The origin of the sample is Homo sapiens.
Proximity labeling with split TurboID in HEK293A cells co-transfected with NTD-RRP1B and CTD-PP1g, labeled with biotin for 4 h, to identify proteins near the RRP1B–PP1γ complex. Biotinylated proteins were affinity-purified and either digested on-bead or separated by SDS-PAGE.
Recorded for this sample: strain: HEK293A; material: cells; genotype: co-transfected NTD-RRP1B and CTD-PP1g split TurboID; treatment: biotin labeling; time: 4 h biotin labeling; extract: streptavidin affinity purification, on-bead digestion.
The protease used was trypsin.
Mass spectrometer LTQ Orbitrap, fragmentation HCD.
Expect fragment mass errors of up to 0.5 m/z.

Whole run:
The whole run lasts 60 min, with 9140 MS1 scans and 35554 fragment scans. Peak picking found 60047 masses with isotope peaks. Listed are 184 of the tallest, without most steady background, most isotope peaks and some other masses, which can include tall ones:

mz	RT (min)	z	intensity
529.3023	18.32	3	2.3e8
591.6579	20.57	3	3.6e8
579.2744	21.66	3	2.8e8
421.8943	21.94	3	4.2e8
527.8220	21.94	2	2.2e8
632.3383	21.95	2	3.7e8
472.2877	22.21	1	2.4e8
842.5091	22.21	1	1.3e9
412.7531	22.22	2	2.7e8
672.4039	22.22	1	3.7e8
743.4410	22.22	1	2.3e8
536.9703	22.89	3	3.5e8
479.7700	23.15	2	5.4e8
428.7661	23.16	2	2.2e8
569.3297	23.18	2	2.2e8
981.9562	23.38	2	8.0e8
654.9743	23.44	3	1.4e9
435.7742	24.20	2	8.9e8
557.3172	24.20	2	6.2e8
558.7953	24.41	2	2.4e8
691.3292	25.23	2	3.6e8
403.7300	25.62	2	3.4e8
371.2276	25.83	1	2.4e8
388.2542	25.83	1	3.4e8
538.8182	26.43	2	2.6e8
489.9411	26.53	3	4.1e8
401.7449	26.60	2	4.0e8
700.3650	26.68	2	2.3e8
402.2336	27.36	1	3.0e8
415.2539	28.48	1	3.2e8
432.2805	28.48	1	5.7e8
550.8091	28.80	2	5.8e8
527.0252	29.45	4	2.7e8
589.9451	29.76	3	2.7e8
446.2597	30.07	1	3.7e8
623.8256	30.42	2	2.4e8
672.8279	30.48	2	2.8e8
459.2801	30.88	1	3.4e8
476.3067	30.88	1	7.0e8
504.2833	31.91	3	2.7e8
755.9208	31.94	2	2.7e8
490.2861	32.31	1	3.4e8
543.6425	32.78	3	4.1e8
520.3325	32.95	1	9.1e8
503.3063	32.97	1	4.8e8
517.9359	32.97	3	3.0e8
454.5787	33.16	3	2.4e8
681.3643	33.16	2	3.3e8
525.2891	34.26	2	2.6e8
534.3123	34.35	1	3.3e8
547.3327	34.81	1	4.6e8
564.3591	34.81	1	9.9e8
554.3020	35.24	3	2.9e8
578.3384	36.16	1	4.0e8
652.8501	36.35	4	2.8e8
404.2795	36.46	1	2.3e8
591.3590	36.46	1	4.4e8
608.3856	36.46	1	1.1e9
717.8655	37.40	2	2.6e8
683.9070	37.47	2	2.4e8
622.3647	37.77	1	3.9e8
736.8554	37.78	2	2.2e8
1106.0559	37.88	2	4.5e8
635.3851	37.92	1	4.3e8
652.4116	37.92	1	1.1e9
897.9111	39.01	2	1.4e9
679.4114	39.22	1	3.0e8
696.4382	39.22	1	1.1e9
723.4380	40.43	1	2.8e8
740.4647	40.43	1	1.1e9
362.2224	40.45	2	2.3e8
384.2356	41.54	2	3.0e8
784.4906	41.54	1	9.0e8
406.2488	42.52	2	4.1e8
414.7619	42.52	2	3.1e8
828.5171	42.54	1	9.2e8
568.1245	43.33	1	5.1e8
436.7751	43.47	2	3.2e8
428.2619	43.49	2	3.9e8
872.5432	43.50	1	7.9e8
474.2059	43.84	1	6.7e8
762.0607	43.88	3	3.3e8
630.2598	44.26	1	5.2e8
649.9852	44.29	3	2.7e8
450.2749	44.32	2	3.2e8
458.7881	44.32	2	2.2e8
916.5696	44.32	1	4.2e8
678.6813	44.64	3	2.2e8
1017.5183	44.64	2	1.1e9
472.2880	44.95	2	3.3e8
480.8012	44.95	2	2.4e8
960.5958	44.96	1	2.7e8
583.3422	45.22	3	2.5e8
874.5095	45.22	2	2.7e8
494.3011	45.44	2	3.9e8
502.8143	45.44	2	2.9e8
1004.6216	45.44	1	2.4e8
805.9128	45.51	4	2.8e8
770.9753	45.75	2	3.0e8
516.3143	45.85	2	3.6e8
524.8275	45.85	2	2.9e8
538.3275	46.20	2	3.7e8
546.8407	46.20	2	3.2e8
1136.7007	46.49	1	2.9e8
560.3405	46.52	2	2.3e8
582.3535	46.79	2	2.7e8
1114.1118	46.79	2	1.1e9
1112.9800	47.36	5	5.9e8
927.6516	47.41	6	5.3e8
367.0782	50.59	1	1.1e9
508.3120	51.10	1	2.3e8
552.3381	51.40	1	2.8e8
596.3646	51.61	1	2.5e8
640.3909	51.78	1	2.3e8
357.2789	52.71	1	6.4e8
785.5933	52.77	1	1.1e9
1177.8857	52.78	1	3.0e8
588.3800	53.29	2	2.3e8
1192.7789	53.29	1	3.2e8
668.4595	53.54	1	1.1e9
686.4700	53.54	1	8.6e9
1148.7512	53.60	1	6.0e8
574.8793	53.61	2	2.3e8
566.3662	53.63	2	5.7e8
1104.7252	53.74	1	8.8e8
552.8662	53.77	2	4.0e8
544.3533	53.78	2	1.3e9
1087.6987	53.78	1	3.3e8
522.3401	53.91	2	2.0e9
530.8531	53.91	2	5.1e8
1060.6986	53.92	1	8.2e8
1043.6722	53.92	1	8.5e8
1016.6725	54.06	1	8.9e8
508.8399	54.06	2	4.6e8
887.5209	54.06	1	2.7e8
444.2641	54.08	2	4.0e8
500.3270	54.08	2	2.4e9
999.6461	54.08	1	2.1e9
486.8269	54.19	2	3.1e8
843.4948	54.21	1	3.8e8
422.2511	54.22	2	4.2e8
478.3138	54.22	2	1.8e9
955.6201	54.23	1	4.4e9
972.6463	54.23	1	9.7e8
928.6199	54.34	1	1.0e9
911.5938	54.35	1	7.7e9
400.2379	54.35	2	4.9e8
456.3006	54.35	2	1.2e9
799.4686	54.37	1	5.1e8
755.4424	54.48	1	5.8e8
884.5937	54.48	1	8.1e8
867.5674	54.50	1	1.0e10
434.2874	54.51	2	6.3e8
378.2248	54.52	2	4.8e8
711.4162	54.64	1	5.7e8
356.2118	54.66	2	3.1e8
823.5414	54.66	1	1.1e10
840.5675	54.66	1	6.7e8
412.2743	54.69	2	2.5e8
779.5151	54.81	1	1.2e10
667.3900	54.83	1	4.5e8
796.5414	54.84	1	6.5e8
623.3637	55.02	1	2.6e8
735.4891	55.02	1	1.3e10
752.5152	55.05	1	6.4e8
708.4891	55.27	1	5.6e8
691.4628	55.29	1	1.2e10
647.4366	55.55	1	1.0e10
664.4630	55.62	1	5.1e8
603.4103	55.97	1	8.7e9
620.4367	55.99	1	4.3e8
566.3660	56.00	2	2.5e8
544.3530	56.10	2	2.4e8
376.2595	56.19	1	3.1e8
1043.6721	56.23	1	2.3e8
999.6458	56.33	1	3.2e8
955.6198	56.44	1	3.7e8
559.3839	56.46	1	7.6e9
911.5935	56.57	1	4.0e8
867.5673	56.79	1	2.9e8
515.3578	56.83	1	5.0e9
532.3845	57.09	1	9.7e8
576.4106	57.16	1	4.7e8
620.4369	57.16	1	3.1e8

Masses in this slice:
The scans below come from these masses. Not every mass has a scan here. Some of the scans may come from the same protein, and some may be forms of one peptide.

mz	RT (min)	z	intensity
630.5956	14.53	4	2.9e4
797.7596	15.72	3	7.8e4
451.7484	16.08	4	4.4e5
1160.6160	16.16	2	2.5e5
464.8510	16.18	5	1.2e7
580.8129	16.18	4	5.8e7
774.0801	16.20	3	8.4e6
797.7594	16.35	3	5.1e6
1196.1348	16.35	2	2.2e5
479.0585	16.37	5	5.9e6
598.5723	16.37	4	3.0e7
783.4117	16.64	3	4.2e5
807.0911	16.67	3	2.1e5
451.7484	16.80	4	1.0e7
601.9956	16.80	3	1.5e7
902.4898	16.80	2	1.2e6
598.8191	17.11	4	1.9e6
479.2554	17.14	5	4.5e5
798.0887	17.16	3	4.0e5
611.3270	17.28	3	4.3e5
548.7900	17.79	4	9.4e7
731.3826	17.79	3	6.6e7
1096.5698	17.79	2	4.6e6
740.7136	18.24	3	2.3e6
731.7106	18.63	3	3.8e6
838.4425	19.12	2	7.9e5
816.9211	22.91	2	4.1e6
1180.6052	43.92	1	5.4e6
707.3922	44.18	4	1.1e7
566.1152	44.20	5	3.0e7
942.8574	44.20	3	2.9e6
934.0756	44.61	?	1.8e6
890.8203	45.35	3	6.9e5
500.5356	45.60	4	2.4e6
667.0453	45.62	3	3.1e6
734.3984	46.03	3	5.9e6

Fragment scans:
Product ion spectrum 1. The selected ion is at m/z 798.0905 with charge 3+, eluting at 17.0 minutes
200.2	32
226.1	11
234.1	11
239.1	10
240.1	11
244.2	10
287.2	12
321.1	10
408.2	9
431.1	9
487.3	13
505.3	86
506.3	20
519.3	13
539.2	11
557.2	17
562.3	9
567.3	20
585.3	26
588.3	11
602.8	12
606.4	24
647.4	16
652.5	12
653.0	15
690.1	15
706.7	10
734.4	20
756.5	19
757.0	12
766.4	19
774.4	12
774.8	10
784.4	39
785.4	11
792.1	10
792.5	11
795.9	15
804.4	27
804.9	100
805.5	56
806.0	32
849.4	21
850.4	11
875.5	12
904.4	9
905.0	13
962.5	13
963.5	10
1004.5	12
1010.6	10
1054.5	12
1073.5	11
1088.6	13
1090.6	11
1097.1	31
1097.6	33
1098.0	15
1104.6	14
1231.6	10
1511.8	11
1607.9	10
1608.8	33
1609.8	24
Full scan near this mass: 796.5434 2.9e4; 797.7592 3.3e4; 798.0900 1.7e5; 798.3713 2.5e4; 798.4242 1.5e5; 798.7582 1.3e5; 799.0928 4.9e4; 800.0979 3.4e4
Best match: AKSSTATHPPGPAVQLN[Deamidated]KTPSSSK, 0.99
Fragment matches: 200.2 b2, 234.1 y2, 287.2 b3, 321.1 y3, 408.2 y4, 487.3 y5-18, 505.3 y5, 506.3 y5 isotope, 567.3 b12^2, 588.3 y6-18, 606.4 y6, 647.4 b7, 734.4 y7, 756.5 y15^2, 766.4 b8-18, 784.4 b8, 785.4 b8 isotope, 792.5 precursor-18^3, 795.9 y16-18^2, 804.9 y16^2, 849.4 y8, 850.4 y8 isotope, 962.5 y9, 963.5 y9 isotope, 1090.6 y10, 1097.1 y22^2, 1511.8 y15, 1608.8 y16, 1609.8 y16 isotope

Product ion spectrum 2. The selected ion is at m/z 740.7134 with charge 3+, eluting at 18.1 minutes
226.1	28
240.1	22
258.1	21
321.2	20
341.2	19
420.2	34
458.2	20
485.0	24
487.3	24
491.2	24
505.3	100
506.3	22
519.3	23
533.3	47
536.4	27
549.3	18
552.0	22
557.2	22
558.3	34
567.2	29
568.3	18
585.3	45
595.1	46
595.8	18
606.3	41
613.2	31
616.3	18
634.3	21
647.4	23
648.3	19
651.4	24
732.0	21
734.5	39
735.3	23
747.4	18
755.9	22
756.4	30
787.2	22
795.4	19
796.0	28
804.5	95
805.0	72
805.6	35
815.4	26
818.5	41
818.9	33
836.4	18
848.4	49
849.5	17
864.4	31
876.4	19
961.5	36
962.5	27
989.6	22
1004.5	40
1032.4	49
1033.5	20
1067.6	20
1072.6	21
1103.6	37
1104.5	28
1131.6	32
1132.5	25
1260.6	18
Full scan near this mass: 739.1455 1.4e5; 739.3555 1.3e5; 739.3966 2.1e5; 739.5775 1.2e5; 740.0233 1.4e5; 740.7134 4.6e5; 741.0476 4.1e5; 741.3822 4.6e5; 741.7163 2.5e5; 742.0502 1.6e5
Best match: [Formyl]-SSTATHPPGPAVQLNKTPSSSK, 0.15; alternatively SSTAT[Formyl]HPPGPAVQLNKTPSSSK, 0.15; alternatively SSTATHPPGPAVQLNK[Formyl]TPSSSK, 0.10; alternatively SS[Formyl]TATHPPGPAVQLNKTPSSSK, 0.10; alternatively other, 0.50
Localization is not certain.
Fragment matches for the first candidate: 321.2 y3, 458.2 b5-18, 487.3 y5-18, 505.3 y5, 506.3 y5 isotope, 557.2 b12-18^2, 595.1 y11^2, 606.3 y6, 613.2 b6, 616.3 y18^3, 734.5 y7, 735.3 y7 isotope, 755.9 y15^2, 795.4 y16-18^2, 804.5 y16^2, 836.4 a9, 848.4 y8, 849.5 y8 isotope, 864.4 b9, 961.5 y9, 962.5 y9 isotope, 1032.4 b11, 1033.5 b11 isotope, 1131.6 b12, 1132.5 b12 isotope

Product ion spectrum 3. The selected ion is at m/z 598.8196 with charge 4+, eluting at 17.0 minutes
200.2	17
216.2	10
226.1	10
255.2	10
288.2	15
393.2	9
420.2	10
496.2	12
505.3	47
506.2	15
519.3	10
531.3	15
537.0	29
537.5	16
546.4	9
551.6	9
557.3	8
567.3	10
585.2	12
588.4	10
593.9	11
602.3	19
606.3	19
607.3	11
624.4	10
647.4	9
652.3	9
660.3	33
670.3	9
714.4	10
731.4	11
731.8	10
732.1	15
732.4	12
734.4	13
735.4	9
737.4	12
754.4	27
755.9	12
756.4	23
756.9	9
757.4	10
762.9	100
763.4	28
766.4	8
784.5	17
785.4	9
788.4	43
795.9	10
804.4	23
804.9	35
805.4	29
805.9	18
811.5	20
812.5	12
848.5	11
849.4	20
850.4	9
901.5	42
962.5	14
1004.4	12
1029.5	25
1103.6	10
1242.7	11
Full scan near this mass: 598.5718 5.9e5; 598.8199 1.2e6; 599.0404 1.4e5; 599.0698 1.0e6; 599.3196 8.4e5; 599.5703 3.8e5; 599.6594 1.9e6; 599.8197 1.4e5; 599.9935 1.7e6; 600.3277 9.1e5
Same neutral mass as scan 1, at another charge and at about the same time. The peaks in common include scan 1's b8, b12^2, y5, y6, y7, y8, y9 and y16^2.
Best match: AKSSTATHPPGPAVQLN[Deamidated]KTPSSSK, 0.75; alternatively AKSSTATHPPGPAVQLNKTPSSSK picked at isotope +1, 0.10
Deamidation and a 13C precursor both add about 1 Da.
Fragment matches for the first candidate: 200.2 b2, 216.2 y2-18, 505.3 y5, 506.2 y5 isotope, 567.3 b12^2, 602.3 b13^2, 606.3 y6, 647.4 b7, 734.4 y7, 756.4 y15^2 or a8, 763.4 b16-18^2, 766.4 b8-18, 784.5 b8, 785.4 b8 isotope, 804.9 y16^2, 849.4 y8, 850.4 y8 isotope, 962.5 y9

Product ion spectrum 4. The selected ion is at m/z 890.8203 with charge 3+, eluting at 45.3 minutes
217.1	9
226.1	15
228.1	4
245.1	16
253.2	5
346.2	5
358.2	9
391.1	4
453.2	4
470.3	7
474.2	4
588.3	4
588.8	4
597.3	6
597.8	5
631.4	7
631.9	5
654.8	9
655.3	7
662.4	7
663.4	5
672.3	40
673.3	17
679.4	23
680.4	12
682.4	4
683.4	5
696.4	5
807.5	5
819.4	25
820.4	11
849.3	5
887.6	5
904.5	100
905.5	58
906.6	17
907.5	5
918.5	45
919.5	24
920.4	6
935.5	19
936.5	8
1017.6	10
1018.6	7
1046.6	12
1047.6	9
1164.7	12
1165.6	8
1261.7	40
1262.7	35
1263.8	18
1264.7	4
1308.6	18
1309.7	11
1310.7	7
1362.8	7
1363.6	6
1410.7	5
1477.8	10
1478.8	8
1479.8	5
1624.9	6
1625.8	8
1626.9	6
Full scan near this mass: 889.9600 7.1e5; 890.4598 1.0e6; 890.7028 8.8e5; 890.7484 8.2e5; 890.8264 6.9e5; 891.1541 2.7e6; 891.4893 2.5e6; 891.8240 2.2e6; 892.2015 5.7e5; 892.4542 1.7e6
Best match: LRAESDFVKFDTPFLPKPLFFR, 0.99
Fragment matches: 253.2 b2-17, 470.3 b4, 597.3 b10^2, 631.4 y10^2, 654.8 b11^2, 662.4 y5-17, 672.3 b6, 673.3 b6 isotope, 679.4 y5, 680.4 y5 isotope, 696.4 b12-18^2, 807.5 y6, 819.4 b7, 820.4 b7 isotope, 887.6 y7-17, 904.5 y7, 905.5 y7 isotope, 918.5 b8, 919.5 b8 isotope, 1017.6 y8, 1046.6 b9, 1047.6 b9 isotope, 1164.7 y9, 1261.7 y10, 1262.7 y10 isotope, 1308.6 b11, 1309.7 b11 isotope, 1362.8 y11, 1363.6 y11 isotope, 1477.8 y12, 1478.8 y12 isotope, 1624.9 y13

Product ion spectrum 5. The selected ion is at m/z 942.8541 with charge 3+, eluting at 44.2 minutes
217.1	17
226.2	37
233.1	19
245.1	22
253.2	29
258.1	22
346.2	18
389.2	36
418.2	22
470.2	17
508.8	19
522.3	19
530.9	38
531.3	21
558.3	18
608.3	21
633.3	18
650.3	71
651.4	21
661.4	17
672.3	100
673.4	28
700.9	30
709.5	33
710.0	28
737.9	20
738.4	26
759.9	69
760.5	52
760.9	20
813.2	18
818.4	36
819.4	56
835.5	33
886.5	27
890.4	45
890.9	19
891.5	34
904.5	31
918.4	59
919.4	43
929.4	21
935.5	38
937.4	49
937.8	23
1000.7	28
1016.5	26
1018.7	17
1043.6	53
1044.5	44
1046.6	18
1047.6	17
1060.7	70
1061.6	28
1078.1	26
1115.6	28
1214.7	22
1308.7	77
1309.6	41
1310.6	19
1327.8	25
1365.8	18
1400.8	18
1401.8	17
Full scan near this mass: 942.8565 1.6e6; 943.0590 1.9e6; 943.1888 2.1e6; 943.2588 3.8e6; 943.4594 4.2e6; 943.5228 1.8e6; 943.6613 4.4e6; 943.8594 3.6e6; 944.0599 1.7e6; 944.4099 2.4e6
Relative to scan 4, the neutral mass is about 156.10 Da heavier. Recurring here: that scan's b4, b6, b7, b8, b9 and b11. Shifted by that mass, divided by the ion's charge: scan 4's y5 to 835.5 (y6 here), y7 to 1060.7 (y8 here), y10^2 to 709.5 (y11^2 here).
Best match: LRAESDFVKFDTPFLPKPLFFRR, 0.90
Fragment matches: 253.2 b2-17, 418.2 y6^2, 470.2 b4, 530.9 y8^2, 608.3 y4-17, 672.3 b6, 673.4 b6 isotope, 709.5 y11^2, 738.4 y5, 759.9 y12^2, 818.4 b14-18^2 or y6-17, 819.4 b7, 835.5 y6, 890.9 y14^2, 918.4 b8, 919.4 b8 isotope, 1043.6 y8-17, 1044.5 y8-17 isotope, 1046.6 b9, 1060.7 y8, 1061.6 y8 isotope, 1078.1 y17^2, 1308.7 b11, 1309.6 b11 isotope, 1400.8 y11-17, 1401.8 y11-17 isotope

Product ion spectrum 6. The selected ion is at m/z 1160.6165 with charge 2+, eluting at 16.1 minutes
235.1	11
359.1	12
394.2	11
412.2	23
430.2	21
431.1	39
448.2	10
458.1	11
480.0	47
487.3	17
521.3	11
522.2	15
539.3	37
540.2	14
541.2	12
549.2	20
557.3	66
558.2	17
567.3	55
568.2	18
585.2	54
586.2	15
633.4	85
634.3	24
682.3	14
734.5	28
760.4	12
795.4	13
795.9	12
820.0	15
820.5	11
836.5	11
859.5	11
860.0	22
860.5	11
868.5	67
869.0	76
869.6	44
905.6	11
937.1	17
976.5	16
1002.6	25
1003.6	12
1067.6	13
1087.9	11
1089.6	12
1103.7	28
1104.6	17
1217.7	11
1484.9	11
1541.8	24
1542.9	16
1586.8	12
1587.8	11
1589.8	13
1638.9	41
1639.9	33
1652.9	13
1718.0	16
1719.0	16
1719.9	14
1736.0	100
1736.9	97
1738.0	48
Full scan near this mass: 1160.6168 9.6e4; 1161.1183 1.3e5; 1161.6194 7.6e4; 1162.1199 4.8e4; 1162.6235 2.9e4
Best match: SSTATHPPGPAVQLNKTPSSSKK, 0.99
Fragment matches: 430.2 b5-18, 448.2 b5, 557.3 a6, 567.3 b6-18, 568.2 b6-18 isotope, 585.2 b6, 586.2 b6 isotope, 633.4 y6, 634.3 y6 isotope, 682.3 b7, 734.5 y7, 820.0 y16^2, 836.5 b9, 859.5 y17-18^2, 868.5 y17^2, 937.1 y18^2, 976.5 y9, 1089.6 y10, 1103.7 b12, 1104.6 b12 isotope, 1217.7 y11, 1484.9 y14, 1541.8 y15, 1542.9 y15 isotope, 1586.8 b16, 1587.8 b16 isotope, 1638.9 y16, 1639.9 y16 isotope, 1718.0 y17-18, 1719.0 y17-18 isotope, 1736.0 y17, 1736.9 y17 isotope

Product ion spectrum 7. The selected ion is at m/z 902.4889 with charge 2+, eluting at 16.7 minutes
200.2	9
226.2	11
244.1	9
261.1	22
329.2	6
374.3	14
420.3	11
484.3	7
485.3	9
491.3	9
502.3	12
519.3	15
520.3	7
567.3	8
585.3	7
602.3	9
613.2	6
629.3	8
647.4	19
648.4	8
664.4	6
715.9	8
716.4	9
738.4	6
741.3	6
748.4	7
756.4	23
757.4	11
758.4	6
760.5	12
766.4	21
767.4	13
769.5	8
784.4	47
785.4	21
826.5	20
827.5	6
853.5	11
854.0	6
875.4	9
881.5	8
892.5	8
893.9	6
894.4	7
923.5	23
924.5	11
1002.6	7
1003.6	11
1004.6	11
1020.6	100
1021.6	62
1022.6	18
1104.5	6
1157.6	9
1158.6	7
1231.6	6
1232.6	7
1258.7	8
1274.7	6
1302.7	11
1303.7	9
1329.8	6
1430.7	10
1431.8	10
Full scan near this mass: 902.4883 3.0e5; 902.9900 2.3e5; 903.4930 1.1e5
Compared with scan 1, the neutral mass is about 588.29 Da lighter. Recurring here: that scan's b2, b7 and b8. Shifted by that mass: that scan's y8 to 261.1 (y2 here), y10 to 502.3 (y4 here), y15 to 923.5 (y9 here), y16 to 1020.6 (y10 here).
Best match: AKSSTATHPPGPAVQLNK, 0.99
Fragment matches: 200.2 b2, 244.1 y2-17, 261.1 y2, 374.3 y3 or b4, 484.3 y4-18, 485.3 y4-17, 502.3 y4, 602.3 b13^2, 629.3 b7-18, 647.4 b7, 648.4 b7 isotope, 756.4 a8, 766.4 b8-18, 769.5 y7, 784.4 b8, 785.4 b8 isotope, 826.5 y8, 827.5 y8 isotope, 881.5 b9, 923.5 y9, 924.5 y9 isotope, 1002.6 y10-18, 1003.6 y10-17, 1020.6 y10, 1021.6 y10 isotope, 1104.5 a12, 1157.6 y11, 1158.6 y11 isotope, 1258.7 y12, 1274.7 a14, 1302.7 b14, 1303.7 b14 isotope, 1329.8 y13, 1430.7 b15 or y14

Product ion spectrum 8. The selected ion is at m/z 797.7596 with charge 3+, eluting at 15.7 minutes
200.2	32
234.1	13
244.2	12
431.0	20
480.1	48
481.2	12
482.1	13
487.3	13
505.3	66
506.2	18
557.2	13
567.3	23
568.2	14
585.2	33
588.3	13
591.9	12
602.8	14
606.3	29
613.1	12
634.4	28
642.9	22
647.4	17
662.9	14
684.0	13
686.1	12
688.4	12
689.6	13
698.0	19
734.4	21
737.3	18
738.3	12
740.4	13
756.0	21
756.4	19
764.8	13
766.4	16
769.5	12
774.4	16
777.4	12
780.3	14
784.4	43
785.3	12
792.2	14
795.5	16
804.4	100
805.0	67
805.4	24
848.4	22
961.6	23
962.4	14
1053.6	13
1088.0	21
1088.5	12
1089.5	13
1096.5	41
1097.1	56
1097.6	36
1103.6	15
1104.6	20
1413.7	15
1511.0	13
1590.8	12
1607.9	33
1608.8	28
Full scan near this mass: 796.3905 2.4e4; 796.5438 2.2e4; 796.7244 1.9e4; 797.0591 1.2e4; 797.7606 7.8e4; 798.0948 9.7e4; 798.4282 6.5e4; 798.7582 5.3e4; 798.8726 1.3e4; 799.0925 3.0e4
Against scan 1, the neutral mass is about 0.99 Da lighter. Recurring here: scan 1's b8, b12^2, y2, y5, y6, y7, y16^2 and y22^2.
Best match: AKSSTATHPPGPAVQLNKTPSSSK, 0.99
Fragment matches: 200.2 b2, 234.1 y2, 487.3 y5-18, 505.3 y5, 506.2 y5 isotope, 567.3 b12^2, 588.3 y6-18, 606.3 y6, 642.9 b14-18^2, 647.4 b7, 734.4 y7, 756.0 y15^2, 766.4 b8-18, 774.4 y23^3, 784.4 b8, 785.3 b8 isotope, 795.5 y16-18^2, 804.4 y16^2, 848.4 y8, 961.6 y9, 1089.5 y10, 1097.1 y22^2, 1413.7 y14 or b15-17, 1511.0 y15, 1590.8 y16-17, 1607.9 y16, 1608.8 y16 isotope

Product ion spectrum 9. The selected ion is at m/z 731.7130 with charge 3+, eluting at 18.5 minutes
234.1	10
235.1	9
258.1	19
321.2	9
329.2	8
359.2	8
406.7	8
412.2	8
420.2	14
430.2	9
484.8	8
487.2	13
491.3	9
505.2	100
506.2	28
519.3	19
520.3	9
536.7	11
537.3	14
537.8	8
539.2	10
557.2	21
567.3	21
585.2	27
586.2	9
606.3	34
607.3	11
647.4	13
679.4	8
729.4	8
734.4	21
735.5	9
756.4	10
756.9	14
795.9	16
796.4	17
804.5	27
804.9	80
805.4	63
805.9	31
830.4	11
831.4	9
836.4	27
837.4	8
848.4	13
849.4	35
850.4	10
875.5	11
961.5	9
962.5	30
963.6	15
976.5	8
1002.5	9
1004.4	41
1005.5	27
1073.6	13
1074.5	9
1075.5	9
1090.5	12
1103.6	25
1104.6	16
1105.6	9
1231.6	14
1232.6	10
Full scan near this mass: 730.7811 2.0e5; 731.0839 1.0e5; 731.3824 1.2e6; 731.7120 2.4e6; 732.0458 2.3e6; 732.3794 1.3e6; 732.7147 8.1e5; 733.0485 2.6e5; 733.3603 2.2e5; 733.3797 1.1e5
Best match: SSTATHPPGPAVQLN[Deamidated]KTPSSSK, 0.50; alternatively SSTATHPPGPAVQ[Deamidated]LNKTPSSSK, 0.15; alternatively other, 0.35
Localization is not certain.
Fragment matches for the first candidate: 234.1 y2, 258.1 b3-18, 321.2 y3, 329.2 b4-18, 420.2 a5, 430.2 b5-18, 487.2 y5-18, 505.2 y5, 506.2 y5 isotope, 567.3 b6-18, 585.2 b6, 586.2 b6 isotope, 606.3 y6, 607.3 y6 isotope, 679.4 y13^2, 734.4 y7, 735.5 y7 isotope, 756.4 y15^2, 804.9 y16^2, 836.4 b9, 837.4 b9 isotope, 849.4 y8, 850.4 y8 isotope, 962.5 y9, 963.6 y9 isotope, 1004.4 b11, 1005.5 b11 isotope, 1073.6 y10-17, 1074.5 y10-17 isotope, 1090.5 y10, 1103.6 b12, 1104.6 b12 isotope, 1231.6 b13, 1232.6 b13 isotope

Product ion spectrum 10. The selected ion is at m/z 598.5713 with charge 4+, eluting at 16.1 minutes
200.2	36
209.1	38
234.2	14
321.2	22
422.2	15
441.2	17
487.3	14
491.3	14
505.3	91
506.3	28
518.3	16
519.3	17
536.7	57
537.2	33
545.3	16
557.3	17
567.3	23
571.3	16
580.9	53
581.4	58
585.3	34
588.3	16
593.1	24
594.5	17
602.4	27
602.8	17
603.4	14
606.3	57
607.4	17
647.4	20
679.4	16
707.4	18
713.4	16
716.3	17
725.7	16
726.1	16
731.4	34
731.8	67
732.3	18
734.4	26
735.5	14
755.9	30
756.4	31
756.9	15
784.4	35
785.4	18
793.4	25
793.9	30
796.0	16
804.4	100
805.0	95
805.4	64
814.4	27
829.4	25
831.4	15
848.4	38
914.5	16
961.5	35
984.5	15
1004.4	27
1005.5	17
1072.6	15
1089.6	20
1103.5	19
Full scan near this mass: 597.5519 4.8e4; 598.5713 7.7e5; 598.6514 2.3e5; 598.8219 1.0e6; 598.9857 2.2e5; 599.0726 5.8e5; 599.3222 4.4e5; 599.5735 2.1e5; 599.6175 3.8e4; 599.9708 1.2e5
The same neutral mass as scan 8, at another charge and at about the same time. The peaks in common include scan 8's y5, y6, y7, y8, y9, y10, y15^2 and y16^2.
Best match: AKSSTATHPPGPAVQLNKTPSSSK, 0.99
Fragment matches: 200.2 b2, 234.2 y2, 321.2 y3, 441.2 b9^2, 487.3 y5-18, 505.3 y5, 506.3 y5 isotope, 518.3 b11^2 or a6, 536.7 y16^3, 545.3 y10^2, 588.3 y6-18, 602.4 b13^2, 606.3 y6, 607.4 y6 isotope, 647.4 b7, 716.3 b15^2 or y7-18, 731.4 y22^3, 734.4 y7, 735.5 y7 isotope, 755.9 y15^2, 784.4 b8, 785.4 b8 isotope, 804.4 y16^2, 829.4 b17^2, 831.4 y8-17, 848.4 y8, 961.5 y9, 1089.6 y10

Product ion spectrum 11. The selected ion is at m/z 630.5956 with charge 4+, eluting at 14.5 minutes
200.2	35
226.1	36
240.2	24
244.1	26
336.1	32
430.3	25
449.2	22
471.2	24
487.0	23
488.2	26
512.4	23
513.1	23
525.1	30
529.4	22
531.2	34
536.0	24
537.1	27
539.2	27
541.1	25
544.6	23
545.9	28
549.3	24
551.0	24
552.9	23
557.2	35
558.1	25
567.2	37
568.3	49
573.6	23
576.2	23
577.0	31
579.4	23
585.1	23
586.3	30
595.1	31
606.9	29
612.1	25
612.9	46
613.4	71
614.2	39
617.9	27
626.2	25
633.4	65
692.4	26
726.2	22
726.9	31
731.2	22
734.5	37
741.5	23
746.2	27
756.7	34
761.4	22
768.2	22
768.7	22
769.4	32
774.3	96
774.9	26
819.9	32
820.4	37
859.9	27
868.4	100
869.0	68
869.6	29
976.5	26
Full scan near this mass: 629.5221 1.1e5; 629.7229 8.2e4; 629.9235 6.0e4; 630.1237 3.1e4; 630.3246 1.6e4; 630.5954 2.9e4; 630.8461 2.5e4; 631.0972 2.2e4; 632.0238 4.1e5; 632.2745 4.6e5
Compared with scan 8, the neutral mass is about 128.10 Da heavier. The peaks in common include scan 8's b2 and b12^2. Shifted by that mass, divided by the ion's charge: scan 8's y5 to 633.4 (y6 here), y6 to 734.5 (y7 here), y8 to 976.5 (y9 here), y15^2 to 819.9 (y16^2 here), y16^2 to 868.4 (y17^2 here).
Best match: AKSSTATHPPGPAVQLNKTPSSSKK, 0.90
Fragment matches: 200.2 b2, 449.2 y4, 529.4 b6-17, 567.2 b12^2, 626.2 precursor-18^4, 633.4 y6, 734.5 y7, 774.3 y23^3, 819.9 y16^2, 868.4 y17^2, 976.5 y9

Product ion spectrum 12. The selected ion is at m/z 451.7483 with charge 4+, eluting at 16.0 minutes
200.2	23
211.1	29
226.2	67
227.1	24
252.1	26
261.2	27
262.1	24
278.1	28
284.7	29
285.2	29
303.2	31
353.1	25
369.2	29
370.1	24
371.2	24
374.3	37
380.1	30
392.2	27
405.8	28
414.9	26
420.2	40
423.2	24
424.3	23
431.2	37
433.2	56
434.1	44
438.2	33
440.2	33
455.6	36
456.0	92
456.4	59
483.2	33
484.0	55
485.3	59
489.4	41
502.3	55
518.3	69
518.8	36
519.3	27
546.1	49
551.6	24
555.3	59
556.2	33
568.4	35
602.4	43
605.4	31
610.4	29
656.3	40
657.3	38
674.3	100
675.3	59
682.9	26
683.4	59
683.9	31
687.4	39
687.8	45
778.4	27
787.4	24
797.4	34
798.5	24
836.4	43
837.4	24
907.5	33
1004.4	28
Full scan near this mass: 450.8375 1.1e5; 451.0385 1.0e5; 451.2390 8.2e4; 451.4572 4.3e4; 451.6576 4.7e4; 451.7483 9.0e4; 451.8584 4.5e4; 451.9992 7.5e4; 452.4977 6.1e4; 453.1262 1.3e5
The same neutral mass as scan 7, in a different charge state. The peaks in common include scan 7's b2, b13^2, y2 and y4.
Best match: AKSSTATHPPGPAVQLNK, 0.99
Fragment matches: 200.2 b2, 261.2 y2, 374.3 y3 or b4, 502.3 y4, 518.3 b11^2, 602.4 b13^2

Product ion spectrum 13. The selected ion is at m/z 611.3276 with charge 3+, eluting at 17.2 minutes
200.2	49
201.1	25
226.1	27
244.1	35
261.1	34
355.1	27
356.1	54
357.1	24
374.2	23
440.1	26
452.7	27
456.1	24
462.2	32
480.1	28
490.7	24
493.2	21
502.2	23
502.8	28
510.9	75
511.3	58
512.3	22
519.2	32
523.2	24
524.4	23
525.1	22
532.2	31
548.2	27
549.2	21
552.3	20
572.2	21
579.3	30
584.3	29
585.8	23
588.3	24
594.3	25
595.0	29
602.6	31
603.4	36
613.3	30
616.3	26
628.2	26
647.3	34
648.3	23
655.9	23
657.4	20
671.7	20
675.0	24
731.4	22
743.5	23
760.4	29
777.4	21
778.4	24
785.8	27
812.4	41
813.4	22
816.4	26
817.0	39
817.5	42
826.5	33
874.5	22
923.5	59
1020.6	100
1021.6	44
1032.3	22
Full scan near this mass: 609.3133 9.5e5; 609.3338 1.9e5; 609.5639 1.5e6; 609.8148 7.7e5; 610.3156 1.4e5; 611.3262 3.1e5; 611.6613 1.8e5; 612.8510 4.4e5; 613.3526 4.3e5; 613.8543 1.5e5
Best match: AKS[Formyl]STATHPPGPAVQLNK, 0.30; alternatively AKSS[Formyl]TATHPPGPAVQLNK, 0.30; alternatively AKSST[Formyl]ATHPPGPAVQLNK, 0.15; alternatively AKSSTAT[Formyl]HPPGPAVQLNK, 0.15
Localization is not certain.
Fragment matches for the first candidate: 200.2 b2, 244.1 y2-17, 261.1 y2, 374.2 y3, 462.2 y9^2, 502.2 y4, 510.9 y10^2, 523.2 b11-18^2, 532.2 b11^2, 579.3 y11^2, 616.3 b13^2, 777.4 b16-18^2, 812.4 b8, 813.4 b8 isotope, 817.0 y16^2, 826.5 y8, 923.5 y9, 1020.6 y10, 1021.6 y10 isotope

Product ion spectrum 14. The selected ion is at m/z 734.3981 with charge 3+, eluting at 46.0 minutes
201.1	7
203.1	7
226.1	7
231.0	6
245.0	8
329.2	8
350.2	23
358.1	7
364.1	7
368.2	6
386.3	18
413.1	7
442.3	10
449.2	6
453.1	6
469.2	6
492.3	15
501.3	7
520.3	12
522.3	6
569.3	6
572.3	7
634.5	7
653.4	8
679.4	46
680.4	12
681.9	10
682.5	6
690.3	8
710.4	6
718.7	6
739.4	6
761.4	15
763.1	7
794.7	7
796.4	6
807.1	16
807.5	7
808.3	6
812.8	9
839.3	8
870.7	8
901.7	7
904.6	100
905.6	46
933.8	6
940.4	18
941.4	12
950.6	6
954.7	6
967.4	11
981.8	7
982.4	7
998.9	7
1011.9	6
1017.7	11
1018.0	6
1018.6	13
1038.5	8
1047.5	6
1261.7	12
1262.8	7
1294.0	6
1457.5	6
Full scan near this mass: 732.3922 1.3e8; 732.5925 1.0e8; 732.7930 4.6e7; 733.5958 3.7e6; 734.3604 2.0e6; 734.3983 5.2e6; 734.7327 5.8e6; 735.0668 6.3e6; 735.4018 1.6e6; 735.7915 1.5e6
Against scan 4, this peptide measures about 469.27 Da lighter. Recurring here: scan 4's y5, y6, y7, y8 and y10. Shifted by that mass: scan 4's b6 to 203.1 (b2 here), b7 to 350.2 (b3 here), b8 to 449.2 (b4 here), b11 to 839.3 (b7 here).
Best match: SDFVKFDTPFLPKPLFFR, 0.99
Fragment matches: 203.1 b2, 350.2 b3, 449.2 b4, 469.2 y3, 679.4 y5, 680.4 y5 isotope, 681.9 y11^2, 739.4 y12^2, 807.5 y6, 812.8 y13^2, 839.3 b7, 904.6 y7, 905.6 y7 isotope, 940.4 b8, 941.4 b8 isotope, 1017.7 y8, 1261.7 y10, 1262.8 y10 isotope

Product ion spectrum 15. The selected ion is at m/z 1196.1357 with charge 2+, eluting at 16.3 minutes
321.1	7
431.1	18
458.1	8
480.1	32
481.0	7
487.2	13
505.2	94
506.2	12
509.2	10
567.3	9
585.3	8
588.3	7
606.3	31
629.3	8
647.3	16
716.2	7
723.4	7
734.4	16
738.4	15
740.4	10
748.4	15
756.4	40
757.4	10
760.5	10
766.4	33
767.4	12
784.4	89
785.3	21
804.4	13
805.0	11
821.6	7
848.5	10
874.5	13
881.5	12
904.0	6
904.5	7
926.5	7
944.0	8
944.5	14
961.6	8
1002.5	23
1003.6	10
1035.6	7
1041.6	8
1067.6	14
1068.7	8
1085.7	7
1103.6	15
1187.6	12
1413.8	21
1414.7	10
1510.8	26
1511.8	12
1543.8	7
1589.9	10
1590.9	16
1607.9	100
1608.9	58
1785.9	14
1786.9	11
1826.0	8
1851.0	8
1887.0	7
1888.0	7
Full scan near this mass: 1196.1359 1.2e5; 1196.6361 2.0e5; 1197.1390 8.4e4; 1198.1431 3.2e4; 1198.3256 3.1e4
The same neutral mass as scan 8, at another charge. Shared peaks include scan 8's b8, y5, y6, y7, y8, y15, y16 and y16^2.
Best match: AKSSTATHPPGPAVQLNKTPSSSK, 0.99
Fragment matches: 321.1 y3, 458.1 b5-17, 487.2 y5-18, 505.2 y5, 506.2 y5 isotope, 588.3 y6-18, 606.3 y6, 629.3 b7-18, 647.3 b7, 734.4 y7, 756.4 a8 or y15^2, 766.4 b8-18, 784.4 b8, 785.3 b8 isotope, 804.4 y16^2, 848.5 y8, 881.5 b9, 944.0 b19^2, 944.5 y9-17, 1035.6 b11, 1413.8 y14, 1414.7 y14 isotope, 1510.8 y15, 1511.8 y15 isotope, 1543.8 b16, 1589.9 y16-18, 1590.9 y16-17, 1607.9 y16, 1608.9 y16 isotope, 1785.9 b18, 1786.9 b18 isotope, 1887.0 b19, 1888.0 b19 isotope

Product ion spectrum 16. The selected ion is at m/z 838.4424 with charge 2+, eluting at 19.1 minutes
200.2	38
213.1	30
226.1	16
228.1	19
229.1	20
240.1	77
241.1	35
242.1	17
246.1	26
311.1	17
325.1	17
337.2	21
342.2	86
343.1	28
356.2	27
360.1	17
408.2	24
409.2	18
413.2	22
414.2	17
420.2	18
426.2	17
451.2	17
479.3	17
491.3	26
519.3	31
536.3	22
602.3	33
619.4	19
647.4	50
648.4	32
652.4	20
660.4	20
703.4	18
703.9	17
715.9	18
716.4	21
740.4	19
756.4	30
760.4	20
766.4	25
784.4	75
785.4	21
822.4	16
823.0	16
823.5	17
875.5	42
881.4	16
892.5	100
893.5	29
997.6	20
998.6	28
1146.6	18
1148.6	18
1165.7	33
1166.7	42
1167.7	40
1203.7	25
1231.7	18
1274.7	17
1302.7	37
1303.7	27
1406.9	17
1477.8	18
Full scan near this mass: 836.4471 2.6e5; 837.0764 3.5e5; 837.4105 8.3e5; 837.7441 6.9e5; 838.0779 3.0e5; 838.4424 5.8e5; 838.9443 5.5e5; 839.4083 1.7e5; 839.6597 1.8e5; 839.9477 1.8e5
Compared with scan 7, this peptide measures about 128.09 Da lighter. Shared peaks include that scan's b2, b7, b8, b9 and b13^2. Moved by the same mass: that scan's y10 to 892.5 (y9 here).
Best match: AKSSTATHPPGPAVQLN, 0.90
Fragment matches: 200.2 b2, 228.1 y2-18, 229.1 y2-17, 246.1 y2, 356.2 b4-18 or y3-18, 602.3 b13^2, 619.4 a7, 647.4 b7, 715.9 b15^2, 766.4 b8-18, 784.4 b8, 785.4 b8 isotope, 875.5 y9-17, 881.4 b9, 892.5 y9, 893.5 y9 isotope, 1203.7 b13, 1274.7 a14, 1302.7 y13, 1303.7 y13 isotope

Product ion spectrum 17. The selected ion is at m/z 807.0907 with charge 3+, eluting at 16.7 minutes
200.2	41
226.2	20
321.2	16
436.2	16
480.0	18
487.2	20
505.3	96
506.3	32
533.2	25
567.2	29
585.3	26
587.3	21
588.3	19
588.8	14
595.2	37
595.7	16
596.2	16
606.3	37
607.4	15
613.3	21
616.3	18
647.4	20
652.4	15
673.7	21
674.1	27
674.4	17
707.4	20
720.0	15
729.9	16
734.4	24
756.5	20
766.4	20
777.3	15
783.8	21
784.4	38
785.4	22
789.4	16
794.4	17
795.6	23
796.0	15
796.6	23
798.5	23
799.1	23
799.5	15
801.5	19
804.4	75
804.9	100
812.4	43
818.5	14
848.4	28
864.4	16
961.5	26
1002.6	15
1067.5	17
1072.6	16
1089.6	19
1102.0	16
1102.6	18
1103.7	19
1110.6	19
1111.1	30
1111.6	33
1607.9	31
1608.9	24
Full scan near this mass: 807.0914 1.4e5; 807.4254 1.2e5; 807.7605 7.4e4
Best match: AKSS[Formyl]TATHPPGPAVQLNKTPSSSK, 0.30; alternatively AKS[Formyl]STATHPPGPAVQLNKTPSSSK, 0.25; alternatively AKSST[Formyl]ATHPPGPAVQLNKTPSSSK, 0.15; alternatively AKSSTAT[Formyl]HPPGPAVQLNKTPSSSK, 0.15; alternatively other, 0.15
Localization is not certain.
Fragment matches for the first candidate: 200.2 b2, 321.2 y3, 487.2 y5-18 or b15^3, 505.3 y5, 506.3 y5 isotope, 595.2 y11^2, 606.3 y6, 607.4 y6 isotope, 616.3 b13^2 or y18^3, 707.4 y14^2, 729.9 b15^2, 734.4 y7, 794.4 b8-18, 795.6 y16-18^2, 804.4 y16^2, 812.4 b8, 848.4 y8, 961.5 y9, 1067.5 y21^2, 1072.6 y10-17, 1089.6 y10, 1110.6 y22^2, 1607.9 y16, 1608.9 y16 isotope

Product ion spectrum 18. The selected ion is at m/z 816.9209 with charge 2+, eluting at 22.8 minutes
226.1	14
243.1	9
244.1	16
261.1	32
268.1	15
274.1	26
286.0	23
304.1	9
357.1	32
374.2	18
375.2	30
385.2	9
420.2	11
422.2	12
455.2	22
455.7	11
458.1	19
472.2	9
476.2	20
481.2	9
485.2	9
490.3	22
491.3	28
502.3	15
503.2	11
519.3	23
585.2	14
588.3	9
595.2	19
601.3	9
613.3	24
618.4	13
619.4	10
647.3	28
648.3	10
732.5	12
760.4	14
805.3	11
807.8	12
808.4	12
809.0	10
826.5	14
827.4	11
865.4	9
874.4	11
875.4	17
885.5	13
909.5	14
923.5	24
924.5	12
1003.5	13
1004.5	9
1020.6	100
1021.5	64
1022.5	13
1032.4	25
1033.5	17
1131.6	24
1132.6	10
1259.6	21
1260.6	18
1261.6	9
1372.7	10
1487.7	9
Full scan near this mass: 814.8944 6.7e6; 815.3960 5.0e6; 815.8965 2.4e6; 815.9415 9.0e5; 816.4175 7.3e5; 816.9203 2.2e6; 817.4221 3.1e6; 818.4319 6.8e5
Relative to scan 7, the neutral mass is about 171.14 Da lighter. Shared peaks include scan 7's y2, y4, y8, y9 and y10. Shifted by that mass: scan 7's b7 to 476.2 (b5 here), b8 to 613.3 (b6 here), b14 to 1131.6 (b12 here).
Best match: [Formyl]-SSTATHPPGPAVQLNK, 0.80; alternatively other, 0.20
Fragment matches: 243.1 y2-18, 244.1 y2-17, 261.1 y2, 286.0 b3-18, 304.1 b3, 357.1 b4-18, 374.2 y3, 375.2 b4, 458.1 b5-18, 476.2 b5, 481.2 b10^2, 485.2 y4-17, 502.3 y4, 585.2 a6, 595.2 b6-18, 601.3 y5, 613.3 b6, 807.8 precursor-18^2, 826.5 y8, 923.5 y9, 924.5 y9 isotope, 1003.5 y10-17, 1004.5 y10-17 isotope, 1020.6 y10, 1021.5 y10 isotope, 1032.4 b11, 1033.5 b11 isotope, 1131.6 b12, 1132.6 b12 isotope, 1259.6 b13, 1260.6 b13 isotope, 1372.7 b14

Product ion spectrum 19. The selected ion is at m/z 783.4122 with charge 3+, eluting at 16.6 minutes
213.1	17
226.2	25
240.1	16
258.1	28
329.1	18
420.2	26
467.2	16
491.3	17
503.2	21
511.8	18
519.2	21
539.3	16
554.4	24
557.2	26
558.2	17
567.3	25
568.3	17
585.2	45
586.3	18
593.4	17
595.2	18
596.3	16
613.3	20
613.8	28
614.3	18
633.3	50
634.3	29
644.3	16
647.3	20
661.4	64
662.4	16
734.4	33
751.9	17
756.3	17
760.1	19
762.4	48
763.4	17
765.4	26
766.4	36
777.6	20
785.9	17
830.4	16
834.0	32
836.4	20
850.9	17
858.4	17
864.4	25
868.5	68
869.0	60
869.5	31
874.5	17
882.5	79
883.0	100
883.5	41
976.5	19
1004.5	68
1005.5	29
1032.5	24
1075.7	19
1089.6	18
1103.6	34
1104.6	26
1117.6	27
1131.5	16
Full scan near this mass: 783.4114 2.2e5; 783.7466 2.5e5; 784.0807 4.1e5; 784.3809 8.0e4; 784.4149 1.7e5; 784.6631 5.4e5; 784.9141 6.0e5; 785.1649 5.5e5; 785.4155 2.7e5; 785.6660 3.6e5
Best match: not identified

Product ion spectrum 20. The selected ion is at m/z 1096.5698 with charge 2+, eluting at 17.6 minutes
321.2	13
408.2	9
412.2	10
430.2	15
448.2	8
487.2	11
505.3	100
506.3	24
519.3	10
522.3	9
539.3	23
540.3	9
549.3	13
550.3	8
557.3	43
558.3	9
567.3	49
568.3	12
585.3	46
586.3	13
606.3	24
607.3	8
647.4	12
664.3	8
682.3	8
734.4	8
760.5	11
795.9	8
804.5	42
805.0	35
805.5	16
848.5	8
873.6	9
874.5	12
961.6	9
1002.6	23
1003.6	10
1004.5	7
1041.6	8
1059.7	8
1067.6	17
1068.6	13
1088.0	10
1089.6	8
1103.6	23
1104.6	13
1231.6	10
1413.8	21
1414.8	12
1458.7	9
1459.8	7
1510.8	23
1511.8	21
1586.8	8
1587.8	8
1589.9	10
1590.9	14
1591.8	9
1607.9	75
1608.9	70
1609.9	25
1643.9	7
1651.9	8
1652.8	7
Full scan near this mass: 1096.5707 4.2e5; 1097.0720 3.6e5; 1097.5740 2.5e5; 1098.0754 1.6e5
Relative to scan 6, this peptide measures about 128.09 Da lighter. The peaks in common include scan 6's b5, b6, b7, b12 and b16. Moved by the same mass: scan 6's y6 to 505.3 (y5 here), y7 to 606.3 (y6 here), y9 to 848.5 (y8 here), y10 to 961.6 (y9 here), y11 to 1089.6 (y10 here).
Best match: SSTATHPPGPAVQLNKTPSSSK, 0.99
Fragment matches: 321.2 y3, 408.2 y4, 430.2 b5-18, 448.2 b5, 487.2 y5-18, 505.3 y5, 506.3 y5 isotope, 557.3 a6, 567.3 b6-18, 568.3 b6-18 isotope, 585.3 b6, 586.3 b6 isotope, 606.3 y6, 607.3 y6 isotope, 664.3 b7-18, 682.3 b7, 734.4 y7, 804.5 y16^2, 848.5 y8, 961.6 y9, 1004.5 b11, 1089.6 y10, 1103.6 b12, 1104.6 b12 isotope, 1231.6 b13, 1413.8 y14, 1414.8 y14 isotope, 1458.7 b15, 1459.8 b15 isotope, 1510.8 y15, 1511.8 y15 isotope, 1586.8 b16, 1587.8 b16 isotope, 1589.9 y16-18, 1590.9 y16-17, 1591.8 y16-17 isotope, 1607.9 y16, 1608.9 y16 isotope

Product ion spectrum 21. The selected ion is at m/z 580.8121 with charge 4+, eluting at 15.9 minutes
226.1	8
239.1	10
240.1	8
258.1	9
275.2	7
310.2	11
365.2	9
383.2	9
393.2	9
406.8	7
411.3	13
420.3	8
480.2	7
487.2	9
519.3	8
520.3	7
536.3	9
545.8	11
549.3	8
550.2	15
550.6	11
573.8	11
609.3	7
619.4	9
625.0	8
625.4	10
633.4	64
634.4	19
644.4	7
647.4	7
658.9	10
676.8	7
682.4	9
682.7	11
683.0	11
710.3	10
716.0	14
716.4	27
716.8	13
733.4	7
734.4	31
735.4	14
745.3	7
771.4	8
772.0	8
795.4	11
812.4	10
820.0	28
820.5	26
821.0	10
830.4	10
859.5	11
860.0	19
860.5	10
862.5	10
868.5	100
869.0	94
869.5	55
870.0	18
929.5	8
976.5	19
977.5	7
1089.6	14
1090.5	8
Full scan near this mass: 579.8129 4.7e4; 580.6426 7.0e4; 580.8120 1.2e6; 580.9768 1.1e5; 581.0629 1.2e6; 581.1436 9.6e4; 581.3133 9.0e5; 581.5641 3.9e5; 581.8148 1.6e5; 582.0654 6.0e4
The same neutral mass as scan 6, at another charge and at about the same time. Recurring here: that scan's b7, y6, y7, y9, y10, y16^2 and y17^2.
Best match: SSTATHPPGPAVQLNKTPSSSKK, 0.99
Fragment matches: 258.1 b3-18 or y2-17, 275.2 y2, 406.8 y11^3, 420.3 a5, 519.3 y5-17, 536.3 y5, 609.3 y11^2, 633.4 y6, 634.4 y6 isotope, 658.9 y12^2 or y19^3, 682.4 b7, 682.7 y20^3 or b21^3, 716.4 y7-18 or y21^3, 734.4 y7, 735.4 y7 isotope, 745.3 y22^3, 771.4 y15^2, 820.0 y16^2, 859.5 y17-18^2, 862.5 y8, 868.5 y17^2, 976.5 y9, 977.5 y9 isotope, 1089.6 y10, 1090.5 y10 isotope

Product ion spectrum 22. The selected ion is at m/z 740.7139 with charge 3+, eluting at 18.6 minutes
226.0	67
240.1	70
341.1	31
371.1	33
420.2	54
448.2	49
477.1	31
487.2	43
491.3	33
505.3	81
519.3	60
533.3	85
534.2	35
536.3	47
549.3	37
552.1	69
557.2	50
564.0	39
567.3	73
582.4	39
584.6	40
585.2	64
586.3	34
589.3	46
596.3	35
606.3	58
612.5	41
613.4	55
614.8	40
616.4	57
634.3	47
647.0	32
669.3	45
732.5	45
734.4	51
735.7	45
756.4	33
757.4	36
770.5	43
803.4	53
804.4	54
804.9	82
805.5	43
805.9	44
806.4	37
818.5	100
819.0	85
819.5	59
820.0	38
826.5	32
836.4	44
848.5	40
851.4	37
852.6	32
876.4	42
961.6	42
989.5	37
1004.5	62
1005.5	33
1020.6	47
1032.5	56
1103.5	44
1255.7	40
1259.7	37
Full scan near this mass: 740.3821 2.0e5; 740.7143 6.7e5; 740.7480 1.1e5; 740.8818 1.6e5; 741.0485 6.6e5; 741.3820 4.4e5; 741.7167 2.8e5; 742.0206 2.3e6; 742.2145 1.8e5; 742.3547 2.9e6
Best match: SSTATHPPGPAVQLNK[Formyl]TPSSSK, 0.30; alternatively other, 0.70
Fragment matches: 448.2 b5, 505.3 y5, 585.2 b6, 606.3 y6, 616.4 b13^2, 818.5 y16^2, 836.4 b9, 876.4 y8, 989.5 y9, 1004.5 b11, 1005.5 b11 isotope, 1103.5 b12

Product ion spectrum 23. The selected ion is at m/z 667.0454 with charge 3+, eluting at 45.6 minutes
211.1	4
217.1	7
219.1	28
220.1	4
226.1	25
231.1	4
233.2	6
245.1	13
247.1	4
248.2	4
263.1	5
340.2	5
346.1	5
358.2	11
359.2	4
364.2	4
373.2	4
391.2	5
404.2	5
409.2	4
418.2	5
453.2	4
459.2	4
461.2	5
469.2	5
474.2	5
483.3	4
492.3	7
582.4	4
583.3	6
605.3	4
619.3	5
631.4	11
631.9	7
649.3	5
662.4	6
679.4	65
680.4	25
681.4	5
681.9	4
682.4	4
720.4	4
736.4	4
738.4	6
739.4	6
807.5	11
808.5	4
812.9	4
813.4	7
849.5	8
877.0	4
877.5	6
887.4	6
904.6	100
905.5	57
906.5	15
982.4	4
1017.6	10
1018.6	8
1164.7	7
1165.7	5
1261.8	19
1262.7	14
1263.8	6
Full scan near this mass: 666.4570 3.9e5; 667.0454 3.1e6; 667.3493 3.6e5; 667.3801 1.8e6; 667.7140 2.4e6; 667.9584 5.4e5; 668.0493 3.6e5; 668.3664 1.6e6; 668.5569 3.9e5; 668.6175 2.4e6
Against scan 14, the neutral mass is about 202.06 Da lighter. The peaks in common include scan 14's y5, y6, y7, y8, y10, y11^2, y12^2 and y13^2. Moved by the same mass: that scan's b4 to 247.1 (b2 here), b8 to 738.4 (b6 here).
Best match: FVKFDTPFLPKPLFFR, 0.99
Fragment matches: 219.1 a2, 247.1 b2, 358.2 b3-17, 418.2 b7^2, 469.2 y3, 582.4 y4, 619.3 b5-18, 631.4 y10^2, 662.4 y5-17, 679.4 y5, 680.4 y5 isotope, 681.9 y11^2, 720.4 b6-18, 738.4 b6, 739.4 y12^2, 807.5 y6, 808.5 y6 isotope, 812.9 y13^2, 877.0 y14^2, 904.6 y7, 905.5 y7 isotope, 982.4 b8, 1017.6 y8, 1164.7 y9, 1165.7 y9 isotope, 1261.8 y10, 1262.7 y10 isotope

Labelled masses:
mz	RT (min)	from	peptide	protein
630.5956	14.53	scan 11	AKSSTATHPPGPAVQLNKTPSSSKK	RRP1B
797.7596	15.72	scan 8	AKSSTATHPPGPAVQLNKTPSSSK	RRP1B
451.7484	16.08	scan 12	AKSSTATHPPGPAVQLNK	RRP1B
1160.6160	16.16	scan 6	SSTATHPPGPAVQLNKTPSSSKK	RRP1B
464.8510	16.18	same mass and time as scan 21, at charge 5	SSTATHPPGPAVQLNKTPSSSKK	RRP1B
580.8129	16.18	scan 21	SSTATHPPGPAVQLNKTPSSSKK	RRP1B
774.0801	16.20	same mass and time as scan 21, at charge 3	SSTATHPPGPAVQLNKTPSSSKK	RRP1B
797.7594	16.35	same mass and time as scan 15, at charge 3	AKSSTATHPPGPAVQLNKTPSSSK	RRP1B
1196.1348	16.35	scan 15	AKSSTATHPPGPAVQLNKTPSSSK	RRP1B
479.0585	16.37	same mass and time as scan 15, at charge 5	AKSSTATHPPGPAVQLNKTPSSSK	RRP1B
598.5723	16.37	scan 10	AKSSTATHPPGPAVQLNKTPSSSK	RRP1B
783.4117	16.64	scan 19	unassigned	-
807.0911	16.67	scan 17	AKSS[Formyl]TATHPPGPAVQLNKTPSSSK (site uncertain)	RRP1B
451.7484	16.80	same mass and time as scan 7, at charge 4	AKSSTATHPPGPAVQLNK	RRP1B
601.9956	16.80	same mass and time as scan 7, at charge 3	AKSSTATHPPGPAVQLNK	RRP1B
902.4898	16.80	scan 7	AKSSTATHPPGPAVQLNK	RRP1B
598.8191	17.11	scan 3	AKSSTATHPPGPAVQLN[Deamidated]KTPSSSK (uncertain)	RRP1B
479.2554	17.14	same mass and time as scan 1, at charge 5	AKSSTATHPPGPAVQLN[Deamidated]KTPSSSK	RRP1B
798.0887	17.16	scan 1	AKSSTATHPPGPAVQLN[Deamidated]KTPSSSK	RRP1B
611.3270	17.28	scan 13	AKS[Formyl]STATHPPGPAVQLNK (site uncertain)	RRP1B
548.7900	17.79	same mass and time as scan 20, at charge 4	SSTATHPPGPAVQLNKTPSSSK	RRP1B
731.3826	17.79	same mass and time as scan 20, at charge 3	SSTATHPPGPAVQLNKTPSSSK	RRP1B
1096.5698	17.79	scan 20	SSTATHPPGPAVQLNKTPSSSK	RRP1B
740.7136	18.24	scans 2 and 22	SSTATHPPGPAVQLNK[Formyl]TPSSSK (only a guess)	RRP1B, if the peptide is right
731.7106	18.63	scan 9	SSTATHPPGPAVQLN[Deamidated]KTPSSSK (only a guess)	RRP1B, if the peptide is right
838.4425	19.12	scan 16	AKSSTATHPPGPAVQLN	RRP1B
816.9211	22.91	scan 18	[Formyl]-SSTATHPPGPAVQLNK (uncertain)	RRP1B, if the peptide is right
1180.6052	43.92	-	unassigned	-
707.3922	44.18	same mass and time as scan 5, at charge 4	LRAESDFVKFDTPFLPKPLFFRR	RRP1B
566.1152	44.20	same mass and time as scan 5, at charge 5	LRAESDFVKFDTPFLPKPLFFRR	RRP1B
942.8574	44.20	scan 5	LRAESDFVKFDTPFLPKPLFFRR	RRP1B
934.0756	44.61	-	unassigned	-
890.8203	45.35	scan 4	LRAESDFVKFDTPFLPKPLFFR	RRP1B
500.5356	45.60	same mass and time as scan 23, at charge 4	FVKFDTPFLPKPLFFR	RRP1B
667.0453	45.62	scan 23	FVKFDTPFLPKPLFFR	RRP1B
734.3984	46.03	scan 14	SDFVKFDTPFLPKPLFFR	RRP1B

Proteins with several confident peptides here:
- Scans 1, 3, 4, 5, 6, 7, 8, 10, 11, 12, 13, 14, 15, 16, 17, 20, 21 and 23: 10 peptides of Ribosomal RNA processing protein 1 homolog B (RRP1B, Q14684). These scans cover residues 636-683 of its 758 residues. Scans 2, 9, 18 and 22 may belong here too.